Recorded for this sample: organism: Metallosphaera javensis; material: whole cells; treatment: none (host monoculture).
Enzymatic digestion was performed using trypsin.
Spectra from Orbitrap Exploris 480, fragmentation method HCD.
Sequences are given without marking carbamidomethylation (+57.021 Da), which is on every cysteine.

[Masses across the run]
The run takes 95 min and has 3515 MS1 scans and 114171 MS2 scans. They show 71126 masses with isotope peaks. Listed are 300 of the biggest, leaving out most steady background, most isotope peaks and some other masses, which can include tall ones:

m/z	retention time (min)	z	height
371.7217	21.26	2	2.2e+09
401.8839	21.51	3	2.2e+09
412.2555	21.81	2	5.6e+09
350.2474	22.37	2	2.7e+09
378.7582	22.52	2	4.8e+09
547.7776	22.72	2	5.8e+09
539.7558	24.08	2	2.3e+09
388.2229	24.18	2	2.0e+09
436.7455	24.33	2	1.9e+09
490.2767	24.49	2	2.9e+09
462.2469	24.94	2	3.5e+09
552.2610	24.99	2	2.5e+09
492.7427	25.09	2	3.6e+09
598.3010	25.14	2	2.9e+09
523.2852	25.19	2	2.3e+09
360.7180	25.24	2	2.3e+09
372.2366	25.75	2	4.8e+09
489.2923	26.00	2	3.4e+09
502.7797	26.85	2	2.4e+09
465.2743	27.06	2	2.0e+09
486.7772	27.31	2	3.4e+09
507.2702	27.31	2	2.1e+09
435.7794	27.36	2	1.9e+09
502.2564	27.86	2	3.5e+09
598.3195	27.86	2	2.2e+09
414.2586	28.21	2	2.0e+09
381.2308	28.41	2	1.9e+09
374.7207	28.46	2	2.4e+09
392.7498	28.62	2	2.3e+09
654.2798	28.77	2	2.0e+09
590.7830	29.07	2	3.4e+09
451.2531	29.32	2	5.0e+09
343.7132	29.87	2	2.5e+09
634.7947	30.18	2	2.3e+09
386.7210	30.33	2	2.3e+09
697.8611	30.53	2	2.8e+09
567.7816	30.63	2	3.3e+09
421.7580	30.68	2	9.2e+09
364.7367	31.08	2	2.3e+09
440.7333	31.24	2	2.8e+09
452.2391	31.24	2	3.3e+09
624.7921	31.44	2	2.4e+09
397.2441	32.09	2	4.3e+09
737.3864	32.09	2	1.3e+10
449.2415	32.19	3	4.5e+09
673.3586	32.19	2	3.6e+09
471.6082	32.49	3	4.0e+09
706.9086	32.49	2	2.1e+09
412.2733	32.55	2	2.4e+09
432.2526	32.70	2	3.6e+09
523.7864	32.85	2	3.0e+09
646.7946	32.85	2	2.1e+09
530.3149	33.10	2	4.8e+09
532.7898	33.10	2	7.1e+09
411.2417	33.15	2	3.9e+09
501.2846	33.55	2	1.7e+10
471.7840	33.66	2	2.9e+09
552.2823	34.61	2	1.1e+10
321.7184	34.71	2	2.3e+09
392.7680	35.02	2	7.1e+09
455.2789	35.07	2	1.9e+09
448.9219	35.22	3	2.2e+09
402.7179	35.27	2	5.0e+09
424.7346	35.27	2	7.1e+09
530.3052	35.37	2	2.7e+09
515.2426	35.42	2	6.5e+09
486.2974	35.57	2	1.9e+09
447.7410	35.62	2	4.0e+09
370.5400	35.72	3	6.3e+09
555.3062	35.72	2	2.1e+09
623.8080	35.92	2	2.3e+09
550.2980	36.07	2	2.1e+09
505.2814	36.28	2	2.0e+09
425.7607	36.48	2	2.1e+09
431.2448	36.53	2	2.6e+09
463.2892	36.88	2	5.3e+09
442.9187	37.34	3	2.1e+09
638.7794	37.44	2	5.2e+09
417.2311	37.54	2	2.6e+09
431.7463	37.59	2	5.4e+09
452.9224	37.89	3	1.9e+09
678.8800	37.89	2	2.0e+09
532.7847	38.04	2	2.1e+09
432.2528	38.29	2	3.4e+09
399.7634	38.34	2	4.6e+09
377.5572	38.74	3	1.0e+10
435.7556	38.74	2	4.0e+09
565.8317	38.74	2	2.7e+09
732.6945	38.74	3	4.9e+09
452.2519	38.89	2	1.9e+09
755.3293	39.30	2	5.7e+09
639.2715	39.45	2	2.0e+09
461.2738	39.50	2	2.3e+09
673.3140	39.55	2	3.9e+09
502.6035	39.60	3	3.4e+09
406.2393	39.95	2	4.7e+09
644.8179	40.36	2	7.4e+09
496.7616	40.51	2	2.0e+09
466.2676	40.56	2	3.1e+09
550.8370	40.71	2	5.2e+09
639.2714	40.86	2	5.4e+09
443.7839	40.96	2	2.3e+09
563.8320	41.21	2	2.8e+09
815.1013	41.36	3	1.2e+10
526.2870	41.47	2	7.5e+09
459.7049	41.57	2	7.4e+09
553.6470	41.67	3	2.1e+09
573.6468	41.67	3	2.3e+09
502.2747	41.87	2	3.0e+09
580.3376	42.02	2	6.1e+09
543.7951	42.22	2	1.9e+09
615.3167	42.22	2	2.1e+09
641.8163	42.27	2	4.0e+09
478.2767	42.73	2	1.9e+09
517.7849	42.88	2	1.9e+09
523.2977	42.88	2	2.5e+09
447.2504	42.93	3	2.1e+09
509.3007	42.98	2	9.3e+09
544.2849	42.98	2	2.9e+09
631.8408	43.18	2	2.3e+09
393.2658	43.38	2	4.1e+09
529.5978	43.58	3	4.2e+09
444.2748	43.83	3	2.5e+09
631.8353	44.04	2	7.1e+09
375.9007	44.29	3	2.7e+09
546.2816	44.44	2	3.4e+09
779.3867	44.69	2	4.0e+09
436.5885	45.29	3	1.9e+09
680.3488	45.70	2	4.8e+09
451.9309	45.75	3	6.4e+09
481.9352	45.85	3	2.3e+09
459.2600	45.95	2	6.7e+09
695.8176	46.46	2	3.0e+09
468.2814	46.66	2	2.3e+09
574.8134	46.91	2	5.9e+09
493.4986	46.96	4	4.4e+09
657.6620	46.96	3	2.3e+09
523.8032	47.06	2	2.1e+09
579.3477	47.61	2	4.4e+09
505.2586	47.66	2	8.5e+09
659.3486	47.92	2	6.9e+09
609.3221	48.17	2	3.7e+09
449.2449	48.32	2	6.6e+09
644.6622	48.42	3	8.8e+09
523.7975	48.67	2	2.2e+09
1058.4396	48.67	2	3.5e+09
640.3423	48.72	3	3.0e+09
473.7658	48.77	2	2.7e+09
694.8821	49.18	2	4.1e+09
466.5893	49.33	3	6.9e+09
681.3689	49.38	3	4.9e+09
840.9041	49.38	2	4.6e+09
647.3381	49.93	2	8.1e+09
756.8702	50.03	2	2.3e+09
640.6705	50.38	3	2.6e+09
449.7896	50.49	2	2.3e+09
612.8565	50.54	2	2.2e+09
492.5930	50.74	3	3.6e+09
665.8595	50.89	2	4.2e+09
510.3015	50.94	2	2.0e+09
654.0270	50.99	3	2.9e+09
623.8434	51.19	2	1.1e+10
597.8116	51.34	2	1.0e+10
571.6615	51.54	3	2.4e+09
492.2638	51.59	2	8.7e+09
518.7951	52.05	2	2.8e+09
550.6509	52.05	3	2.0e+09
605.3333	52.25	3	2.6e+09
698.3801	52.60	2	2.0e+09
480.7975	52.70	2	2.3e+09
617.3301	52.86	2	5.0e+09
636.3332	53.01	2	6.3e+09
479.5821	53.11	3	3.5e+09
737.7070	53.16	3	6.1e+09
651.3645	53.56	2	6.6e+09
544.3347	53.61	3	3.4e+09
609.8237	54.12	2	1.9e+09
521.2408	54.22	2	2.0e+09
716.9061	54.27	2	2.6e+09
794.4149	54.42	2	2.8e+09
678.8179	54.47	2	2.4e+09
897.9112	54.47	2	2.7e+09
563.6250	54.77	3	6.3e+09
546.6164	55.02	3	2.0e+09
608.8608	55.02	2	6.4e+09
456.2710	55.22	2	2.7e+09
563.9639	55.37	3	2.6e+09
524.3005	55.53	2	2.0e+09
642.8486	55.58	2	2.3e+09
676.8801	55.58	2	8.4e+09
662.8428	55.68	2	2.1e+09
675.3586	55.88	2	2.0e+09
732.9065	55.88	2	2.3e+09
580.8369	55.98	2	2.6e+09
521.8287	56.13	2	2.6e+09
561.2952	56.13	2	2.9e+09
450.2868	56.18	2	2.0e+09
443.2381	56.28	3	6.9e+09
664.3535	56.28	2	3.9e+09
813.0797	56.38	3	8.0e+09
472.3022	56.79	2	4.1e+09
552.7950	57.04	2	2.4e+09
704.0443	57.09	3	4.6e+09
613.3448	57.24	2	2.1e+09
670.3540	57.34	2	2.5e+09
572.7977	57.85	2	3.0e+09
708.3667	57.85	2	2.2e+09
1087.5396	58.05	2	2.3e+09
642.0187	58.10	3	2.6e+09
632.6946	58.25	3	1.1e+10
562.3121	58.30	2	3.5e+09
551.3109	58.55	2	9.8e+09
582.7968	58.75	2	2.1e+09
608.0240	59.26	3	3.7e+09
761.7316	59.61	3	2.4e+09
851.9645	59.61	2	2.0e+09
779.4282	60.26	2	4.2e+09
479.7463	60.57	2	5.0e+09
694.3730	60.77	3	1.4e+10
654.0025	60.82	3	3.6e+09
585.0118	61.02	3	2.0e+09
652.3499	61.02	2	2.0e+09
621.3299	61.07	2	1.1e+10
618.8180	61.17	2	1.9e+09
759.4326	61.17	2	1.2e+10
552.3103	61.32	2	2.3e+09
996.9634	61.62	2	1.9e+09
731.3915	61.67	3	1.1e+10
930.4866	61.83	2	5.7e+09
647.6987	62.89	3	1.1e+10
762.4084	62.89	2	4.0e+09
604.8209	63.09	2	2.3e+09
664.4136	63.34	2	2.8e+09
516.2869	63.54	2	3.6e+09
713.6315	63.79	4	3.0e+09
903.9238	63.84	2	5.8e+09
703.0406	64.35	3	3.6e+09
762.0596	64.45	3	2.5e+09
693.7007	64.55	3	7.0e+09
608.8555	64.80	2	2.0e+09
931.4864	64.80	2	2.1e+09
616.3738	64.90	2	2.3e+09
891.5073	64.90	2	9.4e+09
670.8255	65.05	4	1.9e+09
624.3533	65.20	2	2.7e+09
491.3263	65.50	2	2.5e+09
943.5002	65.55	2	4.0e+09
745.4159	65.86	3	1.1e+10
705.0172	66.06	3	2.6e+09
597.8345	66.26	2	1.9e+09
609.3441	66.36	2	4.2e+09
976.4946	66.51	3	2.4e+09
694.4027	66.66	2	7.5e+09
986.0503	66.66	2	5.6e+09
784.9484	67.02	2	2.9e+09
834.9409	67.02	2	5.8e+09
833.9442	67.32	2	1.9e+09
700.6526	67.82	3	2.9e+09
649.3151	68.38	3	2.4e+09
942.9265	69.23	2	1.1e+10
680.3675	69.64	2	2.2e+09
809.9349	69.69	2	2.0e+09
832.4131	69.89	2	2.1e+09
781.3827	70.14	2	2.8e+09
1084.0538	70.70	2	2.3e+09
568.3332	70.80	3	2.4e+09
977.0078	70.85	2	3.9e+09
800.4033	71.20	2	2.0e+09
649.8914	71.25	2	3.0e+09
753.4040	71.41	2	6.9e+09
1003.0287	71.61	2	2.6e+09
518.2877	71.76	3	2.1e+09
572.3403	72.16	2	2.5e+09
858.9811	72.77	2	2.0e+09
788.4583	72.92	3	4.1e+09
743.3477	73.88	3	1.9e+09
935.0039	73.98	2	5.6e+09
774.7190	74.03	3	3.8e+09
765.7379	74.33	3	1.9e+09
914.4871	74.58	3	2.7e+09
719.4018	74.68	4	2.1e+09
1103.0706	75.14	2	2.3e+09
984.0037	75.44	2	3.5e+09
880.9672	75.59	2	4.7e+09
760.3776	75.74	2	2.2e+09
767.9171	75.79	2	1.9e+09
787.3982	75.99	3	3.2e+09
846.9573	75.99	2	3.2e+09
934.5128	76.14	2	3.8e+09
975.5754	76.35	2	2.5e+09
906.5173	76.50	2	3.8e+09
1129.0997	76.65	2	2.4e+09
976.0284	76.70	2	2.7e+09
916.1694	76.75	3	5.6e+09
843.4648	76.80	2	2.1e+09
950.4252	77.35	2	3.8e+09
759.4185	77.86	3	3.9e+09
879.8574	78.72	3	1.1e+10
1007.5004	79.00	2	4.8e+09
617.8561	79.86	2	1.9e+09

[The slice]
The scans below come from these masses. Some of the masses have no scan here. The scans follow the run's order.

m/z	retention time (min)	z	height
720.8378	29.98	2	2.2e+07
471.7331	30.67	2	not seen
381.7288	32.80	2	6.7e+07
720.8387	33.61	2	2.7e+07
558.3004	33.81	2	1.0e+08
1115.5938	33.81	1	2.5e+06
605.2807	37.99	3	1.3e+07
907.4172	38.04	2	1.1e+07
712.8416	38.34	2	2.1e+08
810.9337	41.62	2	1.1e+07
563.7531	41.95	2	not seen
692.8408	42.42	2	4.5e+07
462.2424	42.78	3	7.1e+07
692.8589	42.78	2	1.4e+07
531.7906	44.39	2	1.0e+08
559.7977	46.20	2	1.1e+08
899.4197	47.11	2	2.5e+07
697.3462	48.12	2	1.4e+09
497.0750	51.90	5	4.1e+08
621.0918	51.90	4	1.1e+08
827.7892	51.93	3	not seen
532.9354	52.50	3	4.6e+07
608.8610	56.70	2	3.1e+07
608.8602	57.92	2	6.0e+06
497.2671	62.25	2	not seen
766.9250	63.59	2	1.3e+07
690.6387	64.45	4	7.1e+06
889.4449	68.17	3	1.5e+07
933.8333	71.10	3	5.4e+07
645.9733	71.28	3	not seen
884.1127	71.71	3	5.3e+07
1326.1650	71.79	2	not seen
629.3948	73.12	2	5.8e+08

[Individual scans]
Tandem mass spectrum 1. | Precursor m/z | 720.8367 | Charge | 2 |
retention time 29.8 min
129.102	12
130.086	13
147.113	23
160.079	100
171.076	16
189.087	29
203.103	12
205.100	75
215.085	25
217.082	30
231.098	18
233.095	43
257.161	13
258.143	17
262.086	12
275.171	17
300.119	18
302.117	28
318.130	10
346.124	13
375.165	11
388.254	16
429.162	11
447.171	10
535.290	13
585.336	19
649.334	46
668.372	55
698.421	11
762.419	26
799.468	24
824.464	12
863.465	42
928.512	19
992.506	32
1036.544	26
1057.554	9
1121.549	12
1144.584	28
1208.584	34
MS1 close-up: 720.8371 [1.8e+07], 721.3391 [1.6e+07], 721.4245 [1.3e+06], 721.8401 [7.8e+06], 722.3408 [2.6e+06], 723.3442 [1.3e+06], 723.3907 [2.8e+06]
Fragment annotation: no assignments
Potential peptides: none found

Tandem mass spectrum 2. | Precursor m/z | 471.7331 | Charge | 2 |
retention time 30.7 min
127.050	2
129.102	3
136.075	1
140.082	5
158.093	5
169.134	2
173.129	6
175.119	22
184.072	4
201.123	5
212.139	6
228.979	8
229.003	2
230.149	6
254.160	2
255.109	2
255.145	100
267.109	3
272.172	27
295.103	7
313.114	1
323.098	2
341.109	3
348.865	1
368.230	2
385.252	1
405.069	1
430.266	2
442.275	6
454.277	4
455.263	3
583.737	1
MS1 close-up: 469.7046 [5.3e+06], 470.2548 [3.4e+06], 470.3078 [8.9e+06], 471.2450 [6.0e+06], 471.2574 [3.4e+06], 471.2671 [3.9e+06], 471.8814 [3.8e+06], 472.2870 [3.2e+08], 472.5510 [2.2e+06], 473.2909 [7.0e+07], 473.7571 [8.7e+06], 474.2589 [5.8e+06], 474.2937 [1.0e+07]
Fragment annotation: no assignments
Potential peptides: none found

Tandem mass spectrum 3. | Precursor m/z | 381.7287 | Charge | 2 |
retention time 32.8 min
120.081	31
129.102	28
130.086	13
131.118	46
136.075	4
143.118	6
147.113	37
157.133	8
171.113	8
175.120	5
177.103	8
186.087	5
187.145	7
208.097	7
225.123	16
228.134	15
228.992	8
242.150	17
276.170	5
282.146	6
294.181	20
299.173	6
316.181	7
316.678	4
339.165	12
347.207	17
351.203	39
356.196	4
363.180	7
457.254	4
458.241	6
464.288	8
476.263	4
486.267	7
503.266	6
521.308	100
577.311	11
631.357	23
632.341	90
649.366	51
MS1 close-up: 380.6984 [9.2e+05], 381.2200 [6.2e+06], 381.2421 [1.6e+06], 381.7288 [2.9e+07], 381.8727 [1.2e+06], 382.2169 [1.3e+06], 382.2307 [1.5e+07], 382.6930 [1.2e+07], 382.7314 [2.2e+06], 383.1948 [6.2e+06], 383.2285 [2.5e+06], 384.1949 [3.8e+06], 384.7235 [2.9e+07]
Fragment annotation: immonium F (120.081), y1-H2O (129.102), y1-NH3 (130.086), int. GL-CO (143.118), y1 (147.113), int. GL (171.113), int. QG (186.087), b2-NH3 (225.123), int. GLG (228.134), b2 (242.150), y2-H2O (276.170), b3-NH3 (282.146), y2 (294.181), b3 (299.173), y6-NH3++ (316.678), y3 (351.203), int. QGLG (356.196), y4 (464.288), y5 (521.308), y6-NH3 (632.341), y6 (649.366)
Potential peptides:
1) IQGLGFK | 0.98

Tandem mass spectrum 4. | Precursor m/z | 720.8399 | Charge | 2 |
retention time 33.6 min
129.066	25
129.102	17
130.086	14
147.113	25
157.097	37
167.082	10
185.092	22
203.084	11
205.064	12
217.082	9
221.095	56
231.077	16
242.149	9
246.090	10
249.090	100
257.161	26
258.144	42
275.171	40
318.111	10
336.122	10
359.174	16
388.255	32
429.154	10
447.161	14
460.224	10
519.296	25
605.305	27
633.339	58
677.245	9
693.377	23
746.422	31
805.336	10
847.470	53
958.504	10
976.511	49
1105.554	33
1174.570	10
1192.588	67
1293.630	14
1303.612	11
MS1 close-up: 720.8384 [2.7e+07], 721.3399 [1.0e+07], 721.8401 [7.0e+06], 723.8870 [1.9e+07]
Fragment annotation: no assignments
Potential peptides: no reliable match

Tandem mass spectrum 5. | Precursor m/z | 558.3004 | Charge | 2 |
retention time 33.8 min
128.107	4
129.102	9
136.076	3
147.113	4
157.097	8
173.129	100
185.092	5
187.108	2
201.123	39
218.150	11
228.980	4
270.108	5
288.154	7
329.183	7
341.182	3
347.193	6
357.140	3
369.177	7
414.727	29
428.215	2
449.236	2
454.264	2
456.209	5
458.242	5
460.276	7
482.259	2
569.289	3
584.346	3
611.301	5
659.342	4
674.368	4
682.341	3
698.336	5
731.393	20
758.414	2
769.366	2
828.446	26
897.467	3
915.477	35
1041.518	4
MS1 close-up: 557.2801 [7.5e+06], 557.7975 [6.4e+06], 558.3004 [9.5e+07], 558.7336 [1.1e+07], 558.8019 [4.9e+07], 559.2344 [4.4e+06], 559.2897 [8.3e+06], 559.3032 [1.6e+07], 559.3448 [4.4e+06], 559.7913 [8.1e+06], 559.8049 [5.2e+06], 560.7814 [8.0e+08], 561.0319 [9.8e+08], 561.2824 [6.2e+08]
Fragment annotation: y1-H2O (129.102), y1 (147.113), int. SP-CO (157.097), a2 (173.129), int. SP (185.092), int. VS (187.108), b2 (201.123), y2 (218.150), int. PGD (270.108), b3 (288.154), y3-H2O (329.183), int. VSPG (341.182), y3 (347.193), int. SPGD (357.140), int. PGDV (369.177), y8++ (414.727), y9-H2O++ (449.236), y9++ (458.242), y4 (460.276), int. PGDVI (482.259), int. PGDVIE (611.301), y6 (674.368), y7 (731.393), y8 (828.446), y9-H2O (897.467), y9 (915.477)
Potential peptides:
1) TVSPGDVIEAK | 0.99

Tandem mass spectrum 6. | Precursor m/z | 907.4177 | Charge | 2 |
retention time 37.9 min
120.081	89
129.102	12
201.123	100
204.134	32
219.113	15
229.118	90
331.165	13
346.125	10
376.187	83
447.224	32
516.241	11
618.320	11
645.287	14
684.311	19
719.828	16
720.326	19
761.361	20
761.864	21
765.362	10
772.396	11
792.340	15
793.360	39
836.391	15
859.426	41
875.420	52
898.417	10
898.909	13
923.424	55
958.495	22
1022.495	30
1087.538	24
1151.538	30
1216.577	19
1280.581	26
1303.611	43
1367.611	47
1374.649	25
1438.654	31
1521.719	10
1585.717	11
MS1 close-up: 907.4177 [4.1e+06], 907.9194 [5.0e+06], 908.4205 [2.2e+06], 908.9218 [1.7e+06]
Fragment annotation: no assignments
Potential peptides: unknown

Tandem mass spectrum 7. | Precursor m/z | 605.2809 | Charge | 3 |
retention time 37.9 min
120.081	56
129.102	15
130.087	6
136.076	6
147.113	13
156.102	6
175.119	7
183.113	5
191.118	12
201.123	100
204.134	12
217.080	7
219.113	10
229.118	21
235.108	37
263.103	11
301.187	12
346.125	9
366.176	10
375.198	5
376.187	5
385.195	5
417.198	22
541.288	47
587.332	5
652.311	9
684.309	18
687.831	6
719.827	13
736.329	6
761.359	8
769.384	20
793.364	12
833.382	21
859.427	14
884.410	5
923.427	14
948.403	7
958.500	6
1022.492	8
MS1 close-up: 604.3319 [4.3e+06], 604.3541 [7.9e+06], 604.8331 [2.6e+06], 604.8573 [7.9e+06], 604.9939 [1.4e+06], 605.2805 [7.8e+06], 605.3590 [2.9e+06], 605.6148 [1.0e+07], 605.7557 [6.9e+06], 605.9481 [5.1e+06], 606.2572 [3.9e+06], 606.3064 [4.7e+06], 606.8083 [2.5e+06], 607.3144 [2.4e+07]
Fragment annotation: no assignments
Potential peptides: no peptide assigned

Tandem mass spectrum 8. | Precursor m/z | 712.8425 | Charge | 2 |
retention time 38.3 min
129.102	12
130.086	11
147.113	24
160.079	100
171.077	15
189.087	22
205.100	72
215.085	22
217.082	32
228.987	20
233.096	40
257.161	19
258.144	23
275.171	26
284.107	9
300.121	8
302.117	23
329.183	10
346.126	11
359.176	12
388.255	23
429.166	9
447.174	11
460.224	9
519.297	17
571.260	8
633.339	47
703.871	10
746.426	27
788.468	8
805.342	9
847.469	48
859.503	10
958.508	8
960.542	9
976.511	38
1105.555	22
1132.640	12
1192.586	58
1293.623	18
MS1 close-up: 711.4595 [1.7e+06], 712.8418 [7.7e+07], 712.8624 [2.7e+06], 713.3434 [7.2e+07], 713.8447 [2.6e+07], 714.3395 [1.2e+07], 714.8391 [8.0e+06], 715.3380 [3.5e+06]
Fragment annotation: no assignments
Potential peptides: unassigned

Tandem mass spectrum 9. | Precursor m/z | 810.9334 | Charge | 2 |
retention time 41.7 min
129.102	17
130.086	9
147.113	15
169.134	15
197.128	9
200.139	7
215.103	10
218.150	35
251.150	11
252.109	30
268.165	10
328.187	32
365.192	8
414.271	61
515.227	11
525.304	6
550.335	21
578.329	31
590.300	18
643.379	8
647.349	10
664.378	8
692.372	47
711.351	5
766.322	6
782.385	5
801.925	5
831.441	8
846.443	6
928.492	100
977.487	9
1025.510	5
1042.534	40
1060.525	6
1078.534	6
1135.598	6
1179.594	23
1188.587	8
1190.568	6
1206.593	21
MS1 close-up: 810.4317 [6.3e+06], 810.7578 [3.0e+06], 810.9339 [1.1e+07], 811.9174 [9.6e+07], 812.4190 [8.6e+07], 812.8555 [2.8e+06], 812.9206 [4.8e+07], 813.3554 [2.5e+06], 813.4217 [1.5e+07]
Fragment annotation: y1-H2O (129.102), y1-NH3 (130.086), y1 (147.113), int. PV-CO (169.134), int. PV (197.128), y2-H2O (200.139), b2 (215.103), y2 (218.150), int. LH (251.150), int. HN (252.109), int. PVA (268.165), b3 (328.187), int. LHN (365.192), y4 (414.271), y5-H2O (525.304), a5 (550.335), b5 (578.329), a6 (664.378), b6 (692.372), prec-H2O++ (801.925), b8 (846.443), b9 (977.487), y10-H2O (1025.510), b10-H2O (1060.525), b10 (1078.534)
Potential peptides:
1) VDILHNPGMTEPVAK | 0.90

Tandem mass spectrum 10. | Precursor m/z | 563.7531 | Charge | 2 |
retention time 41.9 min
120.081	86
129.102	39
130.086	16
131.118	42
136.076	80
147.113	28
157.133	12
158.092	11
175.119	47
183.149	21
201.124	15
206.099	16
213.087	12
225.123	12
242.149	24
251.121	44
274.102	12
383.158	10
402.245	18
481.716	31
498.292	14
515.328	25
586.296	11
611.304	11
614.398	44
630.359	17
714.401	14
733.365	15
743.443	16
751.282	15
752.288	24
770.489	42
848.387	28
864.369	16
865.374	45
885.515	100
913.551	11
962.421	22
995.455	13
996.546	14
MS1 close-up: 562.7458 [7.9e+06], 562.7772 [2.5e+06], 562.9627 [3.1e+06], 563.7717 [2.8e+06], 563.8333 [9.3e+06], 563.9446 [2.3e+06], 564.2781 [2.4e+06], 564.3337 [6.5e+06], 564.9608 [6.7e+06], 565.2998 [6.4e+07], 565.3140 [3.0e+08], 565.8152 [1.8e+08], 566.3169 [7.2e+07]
Fragment annotation: immonium F (120.081), y1-H2O (129.102), y1-NH3 (130.086), y1 (147.113), a2 (251.121), y6 (586.296), y7 (733.365), y8 (848.387), y9 (995.455)
Potential peptides:
1) MFDFSSHAGK | 0.90

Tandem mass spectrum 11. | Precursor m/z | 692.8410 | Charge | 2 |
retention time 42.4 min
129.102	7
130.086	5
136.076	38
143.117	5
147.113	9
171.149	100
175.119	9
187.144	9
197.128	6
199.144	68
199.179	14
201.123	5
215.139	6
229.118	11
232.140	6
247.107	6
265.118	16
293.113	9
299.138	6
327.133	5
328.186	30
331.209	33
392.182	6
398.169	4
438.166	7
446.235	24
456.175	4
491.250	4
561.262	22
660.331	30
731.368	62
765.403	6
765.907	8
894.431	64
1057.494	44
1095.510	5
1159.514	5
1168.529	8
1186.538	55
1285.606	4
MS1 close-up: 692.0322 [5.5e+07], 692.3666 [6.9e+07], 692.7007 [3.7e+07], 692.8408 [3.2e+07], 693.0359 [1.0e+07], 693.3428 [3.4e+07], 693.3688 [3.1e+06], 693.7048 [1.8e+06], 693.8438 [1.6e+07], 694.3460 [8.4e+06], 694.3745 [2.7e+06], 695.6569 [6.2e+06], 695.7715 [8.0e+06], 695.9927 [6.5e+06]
Fragment annotation: immonium Y (136.076), a2 (171.149), y1 (175.119), b2 (199.144), int. VE-CO (201.123), int. VE (229.118), y2 (232.140), int. EY-CO (265.118), int. EY (293.113), int. YY-CO (299.138), int. YY (327.133), b3 (328.186), y3 (331.209), int. VEY (392.182), int. YYA (398.169), int. EYY-H2O (438.166), y4 (446.235), int. EYY (456.175), b4 (491.250), y5 (561.262), y6 (660.331), y7 (731.368), y8 (894.431), y9 (1057.494), y10-H2O (1168.529), y10 (1186.538), y11 (1285.606)
Potential peptides:
1) VVEYYAVDDVGR | 0.99

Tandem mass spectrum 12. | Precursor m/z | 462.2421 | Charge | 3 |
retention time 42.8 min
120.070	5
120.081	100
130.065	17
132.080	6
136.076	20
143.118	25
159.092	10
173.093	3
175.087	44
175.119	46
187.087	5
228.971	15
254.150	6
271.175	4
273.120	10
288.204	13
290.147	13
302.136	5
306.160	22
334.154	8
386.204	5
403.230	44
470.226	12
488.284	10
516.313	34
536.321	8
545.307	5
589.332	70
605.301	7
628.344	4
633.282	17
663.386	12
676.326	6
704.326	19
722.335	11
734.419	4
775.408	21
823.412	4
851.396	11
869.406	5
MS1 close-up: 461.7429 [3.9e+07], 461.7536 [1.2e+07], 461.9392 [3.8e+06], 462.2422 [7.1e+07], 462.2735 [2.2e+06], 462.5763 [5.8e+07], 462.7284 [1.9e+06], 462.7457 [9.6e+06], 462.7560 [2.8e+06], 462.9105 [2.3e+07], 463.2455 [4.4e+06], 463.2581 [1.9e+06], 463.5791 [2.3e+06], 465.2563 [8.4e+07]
Fragment annotation: immonium F (120.081), immonium Y (136.076), y1 (175.119), y2-NH3 (273.120), y2 (290.147), y3-NH3 (386.204), y3 (403.230), b4-H2O (470.226), y4 (516.313), y10++ (628.344), b5-H2O (633.282), y5 (663.386), b6-H2O (704.326), b6 (722.335), y6 (734.419), b7-H2O (851.396), b7 (869.406)
Potential peptides:
1) ESEK[Methyl]YAFLLDR | 0.55
2) ESE[Methyl]KYAFLLDR | 0.20
3) E[Methyl]SEKYAFLLDR | 0.15

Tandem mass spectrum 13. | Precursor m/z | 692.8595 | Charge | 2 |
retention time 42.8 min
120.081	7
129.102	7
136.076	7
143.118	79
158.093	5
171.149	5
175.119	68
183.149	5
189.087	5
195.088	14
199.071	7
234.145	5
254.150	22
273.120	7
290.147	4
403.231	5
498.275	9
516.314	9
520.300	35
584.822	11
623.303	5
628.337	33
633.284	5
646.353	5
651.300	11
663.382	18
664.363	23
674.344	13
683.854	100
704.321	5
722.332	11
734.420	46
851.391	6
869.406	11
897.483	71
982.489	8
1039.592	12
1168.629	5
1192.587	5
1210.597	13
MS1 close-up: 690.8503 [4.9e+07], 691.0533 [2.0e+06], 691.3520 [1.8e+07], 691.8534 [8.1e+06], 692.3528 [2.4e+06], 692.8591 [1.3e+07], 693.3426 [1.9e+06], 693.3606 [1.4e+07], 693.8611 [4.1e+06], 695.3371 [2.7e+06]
Fragment annotation: immonium F (120.081), immonium Y (136.076), y1-NH3 (158.093), y1 (175.119), a2 (189.087), b2-H2O (199.071), y2-NH3 (273.120), y2 (290.147), y3 (403.231), y4 (516.314), y8++ (520.300), y9++ (584.822), a5 (623.303), y10++ (628.337), b5-H2O (633.284), y5-NH3 (646.353), b5 (651.300), y5 (663.382), prec-H2O++ (683.854), b6-H2O (704.321), b6 (722.332), y6 (734.420), b7-H2O (851.391), b7 (869.406), y7 (897.483), b8 (982.489), y8 (1039.592), y9 (1168.629), b10-H2O (1192.587), b10 (1210.597)
Potential peptides:
1) ESEK[Methyl]YAFLLDR | 0.90

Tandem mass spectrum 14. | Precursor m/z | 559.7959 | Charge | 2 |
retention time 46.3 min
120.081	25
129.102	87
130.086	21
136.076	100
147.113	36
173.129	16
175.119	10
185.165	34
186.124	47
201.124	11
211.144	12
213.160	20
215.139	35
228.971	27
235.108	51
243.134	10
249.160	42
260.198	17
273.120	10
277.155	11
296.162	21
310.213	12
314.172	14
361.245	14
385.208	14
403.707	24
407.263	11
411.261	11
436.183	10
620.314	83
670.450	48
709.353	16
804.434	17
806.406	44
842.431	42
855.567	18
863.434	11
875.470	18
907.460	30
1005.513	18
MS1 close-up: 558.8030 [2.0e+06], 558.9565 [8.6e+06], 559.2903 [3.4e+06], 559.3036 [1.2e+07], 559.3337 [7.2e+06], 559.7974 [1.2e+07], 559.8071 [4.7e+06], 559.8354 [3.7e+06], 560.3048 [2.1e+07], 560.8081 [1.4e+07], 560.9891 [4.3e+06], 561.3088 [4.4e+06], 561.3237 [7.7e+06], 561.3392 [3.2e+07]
Fragment annotation: immonium F (120.081), y1-H2O (129.102), y1-NH3 (130.086), immonium Y (136.076), y1 (147.113), a2 (249.160), y2 (260.198), int. SAN (273.120), b2 (277.155), y3 (407.263), int. YSAN (436.183), y7 (842.431), y8 (1005.513)
Potential peptides:
1) IYSANYFLK | 0.99

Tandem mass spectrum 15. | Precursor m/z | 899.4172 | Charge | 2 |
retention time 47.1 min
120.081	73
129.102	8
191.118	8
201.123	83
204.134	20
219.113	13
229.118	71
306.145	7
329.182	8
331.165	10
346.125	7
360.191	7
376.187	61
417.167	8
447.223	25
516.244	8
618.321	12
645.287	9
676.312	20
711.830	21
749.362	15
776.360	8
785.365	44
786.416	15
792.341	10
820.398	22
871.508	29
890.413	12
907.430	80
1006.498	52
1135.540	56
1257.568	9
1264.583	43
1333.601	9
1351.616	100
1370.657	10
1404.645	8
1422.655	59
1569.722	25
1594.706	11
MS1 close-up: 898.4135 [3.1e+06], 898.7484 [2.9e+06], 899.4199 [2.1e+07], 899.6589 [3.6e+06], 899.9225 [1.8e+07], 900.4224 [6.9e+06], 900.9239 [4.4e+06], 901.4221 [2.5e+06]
Fragment annotation: no assignments
Potential peptides: no confident match

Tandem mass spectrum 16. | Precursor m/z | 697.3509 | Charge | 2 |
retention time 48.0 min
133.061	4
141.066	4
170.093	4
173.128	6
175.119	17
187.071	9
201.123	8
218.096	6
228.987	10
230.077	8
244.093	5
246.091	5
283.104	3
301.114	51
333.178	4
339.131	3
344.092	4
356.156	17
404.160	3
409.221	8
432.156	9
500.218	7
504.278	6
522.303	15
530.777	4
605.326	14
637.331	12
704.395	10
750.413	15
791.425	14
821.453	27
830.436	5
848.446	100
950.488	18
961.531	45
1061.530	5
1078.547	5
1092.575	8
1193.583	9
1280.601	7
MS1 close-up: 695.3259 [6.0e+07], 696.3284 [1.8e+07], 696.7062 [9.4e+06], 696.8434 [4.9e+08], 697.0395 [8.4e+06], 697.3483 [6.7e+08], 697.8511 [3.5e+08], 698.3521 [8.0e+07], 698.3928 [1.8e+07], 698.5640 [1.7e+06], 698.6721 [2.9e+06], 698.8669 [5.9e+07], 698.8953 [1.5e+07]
Fragment annotation: a2 (173.128), y1 (175.119), b2 (201.123), y3 (409.221), y4 (522.303), y9-H2O++ (530.777), y5 (637.331), y6 (750.413), y7 (821.453), y8 (950.488), y9-NH3 (1061.530), y9 (1078.547), y10 (1193.583), y11 (1280.601)
Potential peptides:
1) LSDQEALDIAYR | 0.99

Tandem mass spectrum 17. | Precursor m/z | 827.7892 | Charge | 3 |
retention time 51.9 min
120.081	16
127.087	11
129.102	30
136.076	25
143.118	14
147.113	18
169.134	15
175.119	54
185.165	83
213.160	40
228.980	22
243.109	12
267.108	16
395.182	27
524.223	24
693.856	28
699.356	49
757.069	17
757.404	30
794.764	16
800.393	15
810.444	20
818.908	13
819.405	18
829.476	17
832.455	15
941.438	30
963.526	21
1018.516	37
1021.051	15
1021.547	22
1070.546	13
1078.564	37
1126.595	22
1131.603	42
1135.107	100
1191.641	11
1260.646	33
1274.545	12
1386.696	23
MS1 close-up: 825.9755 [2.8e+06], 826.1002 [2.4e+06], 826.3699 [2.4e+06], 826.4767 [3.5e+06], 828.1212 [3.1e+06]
Fragment annotation: immonium Y (136.076), y1 (175.119), a2 (185.165), b2 (213.160), y18+++ (757.069), y18+++ isotope (757.404), y19+++ (794.764), y15++ (963.526), y16++ (1021.051), y16++ isotope (1021.547), y17++ (1078.564), y18-NH3++ (1126.595), y18++ (1135.107), y19++ (1191.641)
Potential peptides:
1) VILDDNALYRHEELLK[Methyl]ELQR | 0.15
2) VILDDNALYRHEELLKE[Methyl]LQR | 0.05
3) VILDDNALYRHE[Methyl]ELLKELQR | 0.05
4) VILDDNALYRHEE[Methyl]LLKELQR | 0.05

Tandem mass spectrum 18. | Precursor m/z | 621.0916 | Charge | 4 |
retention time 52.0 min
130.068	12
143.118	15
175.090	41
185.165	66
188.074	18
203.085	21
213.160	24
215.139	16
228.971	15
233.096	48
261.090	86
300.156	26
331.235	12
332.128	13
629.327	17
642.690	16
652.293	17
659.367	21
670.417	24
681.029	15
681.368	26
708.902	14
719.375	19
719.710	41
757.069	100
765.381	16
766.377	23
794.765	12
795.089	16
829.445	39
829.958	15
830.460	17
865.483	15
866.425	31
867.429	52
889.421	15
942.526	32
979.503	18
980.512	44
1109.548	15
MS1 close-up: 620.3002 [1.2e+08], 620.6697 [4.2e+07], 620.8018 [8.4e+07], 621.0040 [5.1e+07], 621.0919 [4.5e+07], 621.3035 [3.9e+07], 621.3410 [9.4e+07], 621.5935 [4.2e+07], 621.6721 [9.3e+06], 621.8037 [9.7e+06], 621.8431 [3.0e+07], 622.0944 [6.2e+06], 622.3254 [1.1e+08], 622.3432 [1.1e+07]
Fragment annotation: no assignments
Potential peptides: no confident match

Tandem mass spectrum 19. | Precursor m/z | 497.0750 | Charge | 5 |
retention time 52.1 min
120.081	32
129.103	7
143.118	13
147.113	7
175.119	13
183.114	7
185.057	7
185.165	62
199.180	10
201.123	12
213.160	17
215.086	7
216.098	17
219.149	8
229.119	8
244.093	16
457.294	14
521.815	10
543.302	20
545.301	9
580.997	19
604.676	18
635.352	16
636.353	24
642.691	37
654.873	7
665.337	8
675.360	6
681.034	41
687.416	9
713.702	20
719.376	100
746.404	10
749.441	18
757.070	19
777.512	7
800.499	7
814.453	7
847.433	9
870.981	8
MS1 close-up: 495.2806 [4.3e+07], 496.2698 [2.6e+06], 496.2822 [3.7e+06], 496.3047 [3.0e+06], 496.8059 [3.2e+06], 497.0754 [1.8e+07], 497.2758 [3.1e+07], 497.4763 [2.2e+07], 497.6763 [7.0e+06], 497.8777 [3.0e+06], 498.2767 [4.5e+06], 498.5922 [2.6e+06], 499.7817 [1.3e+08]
Fragment annotation: y1 (175.119), a2 (185.165), int. LD-CO (201.123), b2 (213.160), int. LD (229.119), y7++ (457.294), y8++ (521.815), y12+++ (543.302), y4 (545.301), y13+++ (580.997), y14+++ (604.676), y15+++ (642.691), y10++ (654.873), y16+++ (681.034), y5 (687.416), y17+++ (719.376), y18+++ (757.070), y6 (800.499), y12++ (814.453)
Potential peptides:
1) VILDDNALYRHEELLK[Methyl]ELQR | 0.85

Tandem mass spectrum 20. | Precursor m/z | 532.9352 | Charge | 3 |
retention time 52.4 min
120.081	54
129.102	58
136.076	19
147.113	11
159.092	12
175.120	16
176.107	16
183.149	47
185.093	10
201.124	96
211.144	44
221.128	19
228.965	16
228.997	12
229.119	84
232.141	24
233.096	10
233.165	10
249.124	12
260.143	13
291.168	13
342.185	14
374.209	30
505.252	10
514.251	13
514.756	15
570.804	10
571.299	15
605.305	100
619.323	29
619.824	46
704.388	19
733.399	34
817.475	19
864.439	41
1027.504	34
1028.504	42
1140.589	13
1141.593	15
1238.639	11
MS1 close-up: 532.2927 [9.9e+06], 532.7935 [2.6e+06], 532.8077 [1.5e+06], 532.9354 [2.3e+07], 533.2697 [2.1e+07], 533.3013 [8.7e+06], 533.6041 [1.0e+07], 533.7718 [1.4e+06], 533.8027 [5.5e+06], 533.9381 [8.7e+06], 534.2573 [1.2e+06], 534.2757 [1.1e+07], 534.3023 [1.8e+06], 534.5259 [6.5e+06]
Fragment annotation: immonium F (120.081), immonium Y (136.076), y1 (175.120), int. PL-CO (183.149), a2 (201.124), int. PL (211.144), b2 (229.119), y2 (232.141), int. MK (260.143), int. MPL (342.185), int. PLY (374.209), y8-H2O++ (505.252), y8++ (514.251), y8++ isotope (514.756), y9++ (570.804), y5 (605.305), y10++ (619.323), y6 (733.399), y7 (864.439), y8 (1027.504), y8 isotope (1028.504), y9 (1140.589), y9 isotope (1141.593)
Potential peptides:
1) VEMPLYMKPFEGR | 0.99

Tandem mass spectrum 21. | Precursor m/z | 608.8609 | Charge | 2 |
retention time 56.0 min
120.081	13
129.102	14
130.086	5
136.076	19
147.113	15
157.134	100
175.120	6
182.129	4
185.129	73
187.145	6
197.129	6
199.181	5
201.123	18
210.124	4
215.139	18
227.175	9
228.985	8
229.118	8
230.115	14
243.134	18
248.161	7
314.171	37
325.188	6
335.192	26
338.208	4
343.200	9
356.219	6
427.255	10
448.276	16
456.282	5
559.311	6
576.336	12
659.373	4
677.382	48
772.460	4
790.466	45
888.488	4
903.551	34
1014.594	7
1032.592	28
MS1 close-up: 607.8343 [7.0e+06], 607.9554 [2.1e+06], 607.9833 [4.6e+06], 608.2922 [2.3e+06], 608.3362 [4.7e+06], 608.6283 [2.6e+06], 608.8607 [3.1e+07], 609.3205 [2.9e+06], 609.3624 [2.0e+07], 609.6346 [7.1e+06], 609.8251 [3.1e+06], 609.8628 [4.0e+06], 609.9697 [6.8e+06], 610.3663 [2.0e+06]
Fragment annotation: y1-H2O (129.102), y1-NH3 (130.086), y1 (147.113), a2 (157.134), b2 (185.129), int. LT-CO (187.145), int. LT-H2O (197.129), int. LL-CO (199.181), int. IS (201.123), int. LT (215.139), int. LL (227.175), int. TQ (230.115), int. LE (243.134), y2 (248.161), b3 (314.171), int. LTQ-H2O (325.188), y3 (335.192), int. LEL-H2O (338.208), int. LTQ (343.200), int. LEL (356.219), b4 (427.255), y4 (448.276), int. LLTQ (456.282), y5-NH3 (559.311), y5 (576.336), y6-H2O (659.373), y6 (677.382), y7-H2O (772.460), y7 (790.466), y8 (903.551), y9 (1032.592)
Potential peptides:
1) ALELLTQISTK | 0.99

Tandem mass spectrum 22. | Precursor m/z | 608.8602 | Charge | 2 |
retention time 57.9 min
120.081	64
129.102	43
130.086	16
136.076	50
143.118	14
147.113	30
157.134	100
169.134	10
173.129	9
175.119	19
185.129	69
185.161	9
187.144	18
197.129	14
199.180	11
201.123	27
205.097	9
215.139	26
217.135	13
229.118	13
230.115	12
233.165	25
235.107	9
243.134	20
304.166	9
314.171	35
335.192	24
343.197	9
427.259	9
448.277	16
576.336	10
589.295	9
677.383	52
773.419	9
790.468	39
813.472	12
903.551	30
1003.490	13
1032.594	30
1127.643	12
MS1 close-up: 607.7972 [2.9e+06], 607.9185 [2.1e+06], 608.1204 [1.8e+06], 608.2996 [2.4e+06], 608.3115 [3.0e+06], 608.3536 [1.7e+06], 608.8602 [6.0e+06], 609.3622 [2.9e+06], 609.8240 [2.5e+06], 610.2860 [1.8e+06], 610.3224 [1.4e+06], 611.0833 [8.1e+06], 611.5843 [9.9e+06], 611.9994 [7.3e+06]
Same precursor as scan 21, but 2 min later. The peaks in common include that scan's y1, y3, y4, y5, y6, y7, y8 and y9.
Fragment annotation: y1-H2O (129.102), y1-NH3 (130.086), y1 (147.113), a2 (157.134), int. IS-CO (173.129), b2 (185.129), int. LT-CO (187.144), int. LT-H2O (197.129), int. IS (201.123), int. LT (215.139), int. TQ (230.115), int. LE (243.134), b3 (314.171), y3 (335.192), int. LTQ (343.197), b4 (427.259), y4 (448.277), y5 (576.336), y6 (677.383), y7 (790.468), y8 (903.551), y9 (1032.594)
Potential peptides:
1) ALELLTQISTK | 0.99

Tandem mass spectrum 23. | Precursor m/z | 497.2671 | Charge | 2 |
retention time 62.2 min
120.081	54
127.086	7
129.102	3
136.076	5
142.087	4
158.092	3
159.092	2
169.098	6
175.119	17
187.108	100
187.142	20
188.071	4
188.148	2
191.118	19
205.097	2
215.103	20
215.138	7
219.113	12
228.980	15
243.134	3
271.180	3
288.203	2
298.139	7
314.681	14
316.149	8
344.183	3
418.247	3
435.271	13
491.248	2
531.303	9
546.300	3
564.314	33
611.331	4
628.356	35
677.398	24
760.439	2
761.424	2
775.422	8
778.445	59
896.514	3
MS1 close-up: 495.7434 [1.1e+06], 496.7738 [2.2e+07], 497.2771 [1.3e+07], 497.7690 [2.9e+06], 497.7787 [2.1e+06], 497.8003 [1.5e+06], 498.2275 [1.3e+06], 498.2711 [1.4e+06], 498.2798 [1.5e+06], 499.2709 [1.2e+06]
Fragment annotation: immonium F (120.081), y1-NH3 (158.092), immonium W (159.092), y1 (175.119), a2 (191.118), b2 (219.113), y2 (288.203), y5++ (314.681), y4 (531.303), y5-NH3 (611.331), y5 (628.356), y6 (775.422)
Potential peptides:
1) AFFPGWLR | 0.85

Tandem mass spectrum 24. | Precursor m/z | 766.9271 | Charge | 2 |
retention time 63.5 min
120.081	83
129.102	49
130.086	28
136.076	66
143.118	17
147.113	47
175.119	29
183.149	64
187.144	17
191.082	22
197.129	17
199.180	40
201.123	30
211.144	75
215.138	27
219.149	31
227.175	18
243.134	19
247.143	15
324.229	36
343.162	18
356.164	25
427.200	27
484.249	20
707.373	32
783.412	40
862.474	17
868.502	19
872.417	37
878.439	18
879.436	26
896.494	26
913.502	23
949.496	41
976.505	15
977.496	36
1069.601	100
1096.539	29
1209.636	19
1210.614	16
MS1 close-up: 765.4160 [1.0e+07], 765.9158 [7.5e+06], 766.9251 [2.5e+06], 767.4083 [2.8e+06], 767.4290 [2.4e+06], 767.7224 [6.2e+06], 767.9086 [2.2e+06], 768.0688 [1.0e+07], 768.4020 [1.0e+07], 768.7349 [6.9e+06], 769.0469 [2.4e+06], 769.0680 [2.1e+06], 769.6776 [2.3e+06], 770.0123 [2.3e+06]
Fragment annotation: immonium F (120.081), y1-H2O (129.102), y1-NH3 (130.086), immonium Y (136.076), y1 (147.113), a2 (183.149), b2 (211.144), b3 (324.229), y6 (707.373), y8 (878.439), y10 (1096.539), y11 (1209.636)
Potential peptides:
1) LPLLFAGNPVNYSK | 0.90

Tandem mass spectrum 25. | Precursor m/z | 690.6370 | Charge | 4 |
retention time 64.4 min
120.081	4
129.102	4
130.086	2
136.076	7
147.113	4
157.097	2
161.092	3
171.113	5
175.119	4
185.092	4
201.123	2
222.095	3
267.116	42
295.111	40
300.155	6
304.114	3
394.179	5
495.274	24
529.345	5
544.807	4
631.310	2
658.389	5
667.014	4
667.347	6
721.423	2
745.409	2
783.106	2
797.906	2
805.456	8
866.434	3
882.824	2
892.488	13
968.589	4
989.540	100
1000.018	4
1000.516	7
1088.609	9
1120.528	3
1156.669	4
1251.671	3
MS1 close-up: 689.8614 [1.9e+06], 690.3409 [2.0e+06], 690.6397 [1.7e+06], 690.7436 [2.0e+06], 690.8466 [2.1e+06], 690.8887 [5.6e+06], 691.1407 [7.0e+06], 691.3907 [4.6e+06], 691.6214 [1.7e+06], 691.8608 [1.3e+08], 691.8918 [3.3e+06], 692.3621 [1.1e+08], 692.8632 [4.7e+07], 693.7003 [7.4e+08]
Fragment annotation: y1-H2O (129.102), y1-NH3 (130.086), y1 (147.113), b2 (171.113), b3 (300.155), y13++ (721.423), y20+++ (745.409), y21+++ (783.106), y24+++ (882.824), y8 (968.589), b19-H2O++ (1000.516), y10 (1156.669)
Potential peptides:
1) IGEILGLHEDQLTALSTPERVIQVK | 0.90

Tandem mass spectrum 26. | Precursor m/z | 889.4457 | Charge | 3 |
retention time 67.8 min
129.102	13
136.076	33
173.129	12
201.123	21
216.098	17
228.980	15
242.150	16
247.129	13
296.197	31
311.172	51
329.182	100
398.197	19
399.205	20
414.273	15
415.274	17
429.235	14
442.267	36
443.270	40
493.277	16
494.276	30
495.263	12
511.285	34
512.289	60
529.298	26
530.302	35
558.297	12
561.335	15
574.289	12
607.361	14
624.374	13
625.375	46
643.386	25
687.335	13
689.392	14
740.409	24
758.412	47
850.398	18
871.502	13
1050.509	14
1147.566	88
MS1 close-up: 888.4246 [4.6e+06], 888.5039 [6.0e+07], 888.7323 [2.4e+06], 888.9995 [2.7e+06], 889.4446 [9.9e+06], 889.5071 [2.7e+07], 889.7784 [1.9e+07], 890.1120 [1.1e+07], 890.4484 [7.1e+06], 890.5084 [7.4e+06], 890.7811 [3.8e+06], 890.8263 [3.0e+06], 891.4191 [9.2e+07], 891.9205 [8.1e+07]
Fragment annotation: y1-H2O (129.102), immonium Y (136.076), b10-NH3++ (511.285), y9++ (574.289), y5 (687.335), y6 (850.398), y8 (1050.509), y9 (1147.566)
Potential peptides:
1) DKVNIGLGIQGGM[Oxidation]GYPSIYTFYEK | 0.60

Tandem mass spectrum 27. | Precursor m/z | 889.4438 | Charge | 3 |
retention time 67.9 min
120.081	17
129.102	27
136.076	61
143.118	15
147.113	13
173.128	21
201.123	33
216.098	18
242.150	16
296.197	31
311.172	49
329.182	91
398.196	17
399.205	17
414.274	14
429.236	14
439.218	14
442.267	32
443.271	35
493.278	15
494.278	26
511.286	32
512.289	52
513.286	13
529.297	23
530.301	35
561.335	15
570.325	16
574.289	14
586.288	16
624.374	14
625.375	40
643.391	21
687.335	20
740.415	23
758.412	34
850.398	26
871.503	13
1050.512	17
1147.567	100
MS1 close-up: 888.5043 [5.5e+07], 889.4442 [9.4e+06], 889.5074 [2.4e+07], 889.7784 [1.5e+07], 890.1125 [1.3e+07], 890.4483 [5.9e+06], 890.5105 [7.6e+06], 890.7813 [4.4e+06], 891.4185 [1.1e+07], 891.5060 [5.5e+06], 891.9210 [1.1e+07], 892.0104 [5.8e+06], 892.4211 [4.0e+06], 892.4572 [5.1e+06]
Fragment annotation: immonium F (120.081), y1-H2O (129.102), immonium Y (136.076), y1 (147.113), y3 (439.218), b10-NH3++ (511.286), b5 (570.325), y9++ (574.289), y4 (586.288), y5 (687.335), y6 (850.398), y8 (1050.512), y9 (1147.567)
Potential peptides:
1) DKVNIGLGIQGGM[Oxidation]GYPSIYTFYEK | 0.90

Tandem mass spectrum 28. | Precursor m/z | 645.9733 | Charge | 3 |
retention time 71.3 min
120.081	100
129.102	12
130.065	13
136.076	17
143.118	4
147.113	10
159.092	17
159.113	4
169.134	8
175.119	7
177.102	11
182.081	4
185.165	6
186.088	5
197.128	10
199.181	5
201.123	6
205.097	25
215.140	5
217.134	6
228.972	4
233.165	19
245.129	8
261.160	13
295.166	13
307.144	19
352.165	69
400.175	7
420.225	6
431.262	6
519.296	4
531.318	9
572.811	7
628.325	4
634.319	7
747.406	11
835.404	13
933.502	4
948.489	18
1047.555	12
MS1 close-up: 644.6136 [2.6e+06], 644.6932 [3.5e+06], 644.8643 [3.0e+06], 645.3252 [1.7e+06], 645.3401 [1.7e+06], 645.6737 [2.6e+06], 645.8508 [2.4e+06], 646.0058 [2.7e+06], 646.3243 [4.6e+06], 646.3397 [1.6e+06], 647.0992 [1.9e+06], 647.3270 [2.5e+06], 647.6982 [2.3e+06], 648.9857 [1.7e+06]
Fragment annotation: immonium F (120.081), y1-H2O (129.102), y1 (147.113), immonium W (159.092), y3 (420.225), y4 (519.296), y5 (634.319), y6 (747.406), y8 (933.502)
Potential peptides:
1) DFHCVTGWSVLDVSWK | 0.90

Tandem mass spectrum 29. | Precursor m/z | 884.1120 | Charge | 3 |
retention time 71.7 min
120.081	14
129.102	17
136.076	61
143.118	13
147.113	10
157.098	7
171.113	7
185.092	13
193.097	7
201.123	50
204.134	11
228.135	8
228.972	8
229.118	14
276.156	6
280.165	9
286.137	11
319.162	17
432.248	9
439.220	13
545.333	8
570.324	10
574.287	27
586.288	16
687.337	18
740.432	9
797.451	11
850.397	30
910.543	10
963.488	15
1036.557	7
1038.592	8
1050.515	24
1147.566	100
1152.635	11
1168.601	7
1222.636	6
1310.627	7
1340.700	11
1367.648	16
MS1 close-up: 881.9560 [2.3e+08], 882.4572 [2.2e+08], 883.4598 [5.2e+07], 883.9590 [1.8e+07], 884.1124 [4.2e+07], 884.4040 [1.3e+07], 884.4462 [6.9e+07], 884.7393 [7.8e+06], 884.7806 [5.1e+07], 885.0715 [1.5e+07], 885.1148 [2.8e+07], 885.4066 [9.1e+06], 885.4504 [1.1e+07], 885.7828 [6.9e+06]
Relative to scan 27, this peptide measures about 16.00 Da lighter. Recurring here: scan 27's y1, y3, y4, y5, y6, y8, y9 and y9++.
Fragment annotation: immonium F (120.081), y1-H2O (129.102), immonium Y (136.076), int. IG-CO (143.118), y1 (147.113), int. PS-CO (157.098), int. IG (171.113), int. PS (185.092), int. SI (201.123), int. NI (228.135), y2 (276.156), y3 (439.220), b5 (570.324), y9++ (574.287), y4 (586.288), y5 (687.337), b7 (740.432), b8 (797.451), y6 (850.397), b9 (910.543), y7 (963.488), b10 (1038.592), y8 (1050.515), y9 (1147.566), b12 (1152.635), y10 (1310.627), b14 (1340.700), y11 (1367.648)
Potential peptides:
1) DKVNIGLGIQGGMGYPSIYTFYEK | 0.99

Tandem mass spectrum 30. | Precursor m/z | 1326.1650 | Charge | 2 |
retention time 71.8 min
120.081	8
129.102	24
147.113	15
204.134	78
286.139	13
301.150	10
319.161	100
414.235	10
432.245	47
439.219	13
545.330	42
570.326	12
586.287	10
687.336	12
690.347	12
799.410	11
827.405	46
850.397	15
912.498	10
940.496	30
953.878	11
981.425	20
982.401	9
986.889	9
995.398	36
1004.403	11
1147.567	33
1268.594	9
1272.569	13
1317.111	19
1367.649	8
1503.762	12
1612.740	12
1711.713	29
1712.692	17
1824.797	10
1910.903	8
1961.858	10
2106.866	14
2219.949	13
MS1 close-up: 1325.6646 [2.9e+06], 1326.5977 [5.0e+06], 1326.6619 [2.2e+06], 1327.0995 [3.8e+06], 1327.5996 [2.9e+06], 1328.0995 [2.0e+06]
Fragment annotation: immonium F (120.081), y1-H2O (129.102), y1 (147.113), y3 (439.219), b5 (570.326), y4 (586.287), y5 (687.336), y6 (850.397), y9 (1147.567), y11 (1367.649), b15 (1503.762), y14 (1612.740), y17 (1910.903)
Potential peptides:
1) DKVNIGLGIQGGMGYPSIYTFYEK with an M+1 precursor | 0.90

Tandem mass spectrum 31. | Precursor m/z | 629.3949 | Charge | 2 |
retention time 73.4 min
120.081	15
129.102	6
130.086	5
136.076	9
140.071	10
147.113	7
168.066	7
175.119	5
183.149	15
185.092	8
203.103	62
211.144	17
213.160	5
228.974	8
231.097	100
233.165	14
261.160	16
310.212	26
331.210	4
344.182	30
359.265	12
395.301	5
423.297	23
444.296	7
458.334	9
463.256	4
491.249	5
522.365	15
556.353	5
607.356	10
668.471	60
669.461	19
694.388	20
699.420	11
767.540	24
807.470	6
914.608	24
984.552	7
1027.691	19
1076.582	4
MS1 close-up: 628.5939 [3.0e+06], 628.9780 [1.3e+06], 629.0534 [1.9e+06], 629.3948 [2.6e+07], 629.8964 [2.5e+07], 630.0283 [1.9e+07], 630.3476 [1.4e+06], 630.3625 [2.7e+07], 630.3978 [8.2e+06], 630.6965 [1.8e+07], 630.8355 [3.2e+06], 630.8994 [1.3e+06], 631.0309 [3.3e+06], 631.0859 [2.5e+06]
Fragment annotation: immonium F (120.081), y1-H2O (129.102), y1-NH3 (130.086), y1 (147.113), int. PI-CO (183.149), a2 (203.103), int. PI (211.144), int. IV (213.160), b2 (231.097), int. LF-CO (233.165), int. LF (261.160), int. VPI (310.212), b3 (344.182), y3 (359.265), int. PIVL (423.297), y4 (458.334), a4 (463.256), b4 (491.249), int. PIVLV (522.365), y6 (668.471), y7 (767.540), y8 (914.608), y9 (1027.691)
Potential peptides:
1) TELFVPIVLVK | 0.99

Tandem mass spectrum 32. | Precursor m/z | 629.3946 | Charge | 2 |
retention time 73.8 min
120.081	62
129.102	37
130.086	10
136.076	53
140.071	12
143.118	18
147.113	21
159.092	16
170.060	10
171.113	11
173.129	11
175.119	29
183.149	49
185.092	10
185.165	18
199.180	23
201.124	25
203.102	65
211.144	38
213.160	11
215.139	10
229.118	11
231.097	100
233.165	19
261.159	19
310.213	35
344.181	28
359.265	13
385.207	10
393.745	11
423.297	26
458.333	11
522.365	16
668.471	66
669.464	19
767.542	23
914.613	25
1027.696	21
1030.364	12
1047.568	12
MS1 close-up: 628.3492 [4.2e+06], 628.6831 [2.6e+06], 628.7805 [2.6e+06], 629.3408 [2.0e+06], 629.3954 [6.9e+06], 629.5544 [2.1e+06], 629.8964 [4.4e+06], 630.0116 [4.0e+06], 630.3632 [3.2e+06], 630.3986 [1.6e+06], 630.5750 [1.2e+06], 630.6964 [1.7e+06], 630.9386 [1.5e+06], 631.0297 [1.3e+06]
The same precursor as scan 31 and at about the same time. Recurring here: scan 31's b3, y1, y3, y4, y6, y7, y8 and y9.
Fragment annotation: immonium F (120.081), y1-H2O (129.102), y1-NH3 (130.086), y1 (147.113), int. PI-CO (183.149), int. IV-CO (185.165), a2 (203.102), int. PI (211.144), int. IV (213.160), b2 (231.097), int. LF-CO (233.165), int. LF (261.159), int. VPI (310.213), b3 (344.181), y3 (359.265), int. PIVL (423.297), y4 (458.333), int. PIVLV (522.365), y6 (668.471), y7 (767.542), y8 (914.613), y9 (1027.696)
Potential peptides:
1) TELFVPIVLVK | 0.99

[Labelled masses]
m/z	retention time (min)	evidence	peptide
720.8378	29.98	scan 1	unlabelled
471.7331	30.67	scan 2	unlabelled
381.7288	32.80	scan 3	IQGLGFK
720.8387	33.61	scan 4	unlabelled
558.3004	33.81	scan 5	TVSPGDVIEAK
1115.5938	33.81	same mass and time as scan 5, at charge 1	TVSPGDVIEAK
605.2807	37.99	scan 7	unlabelled
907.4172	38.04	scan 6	unlabelled
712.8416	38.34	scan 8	unlabelled
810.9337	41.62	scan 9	VDILHNPGMTEPVAK
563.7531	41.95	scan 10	MFDFSSHAGK
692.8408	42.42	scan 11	VVEYYAVDDVGR
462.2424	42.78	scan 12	ESEK[Methyl]YAFLLDR (site uncertain)
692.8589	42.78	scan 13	ESEK[Methyl]YAFLLDR
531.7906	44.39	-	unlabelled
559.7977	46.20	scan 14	IYSANYFLK
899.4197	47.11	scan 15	unlabelled
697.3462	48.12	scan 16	LSDQEALDIAYR
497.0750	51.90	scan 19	VILDDNALYRHEELLK[Methyl]ELQR
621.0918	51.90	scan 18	unlabelled
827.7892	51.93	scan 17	VILDDNALYRHEELLK[Methyl]ELQR (only a guess)
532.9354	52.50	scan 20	VEMPLYMKPFEGR
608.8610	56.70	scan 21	ALELLTQISTK
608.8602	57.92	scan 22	ALELLTQISTK
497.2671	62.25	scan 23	AFFPGWLR
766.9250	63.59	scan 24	LPLLFAGNPVNYSK
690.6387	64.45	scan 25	IGEILGLHEDQLTALSTPERVIQVK
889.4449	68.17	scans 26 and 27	DKVNIGLGIQGGM[Oxidation]GYPSIYTFYEK
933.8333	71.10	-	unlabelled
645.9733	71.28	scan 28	DFHCVTGWSVLDVSWK
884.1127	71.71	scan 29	DKVNIGLGIQGGMGYPSIYTFYEK
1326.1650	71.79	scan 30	DKVNIGLGIQGGMGYPSIYTFYEK with an M+1 precursor
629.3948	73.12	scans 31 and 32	TELFVPIVLVK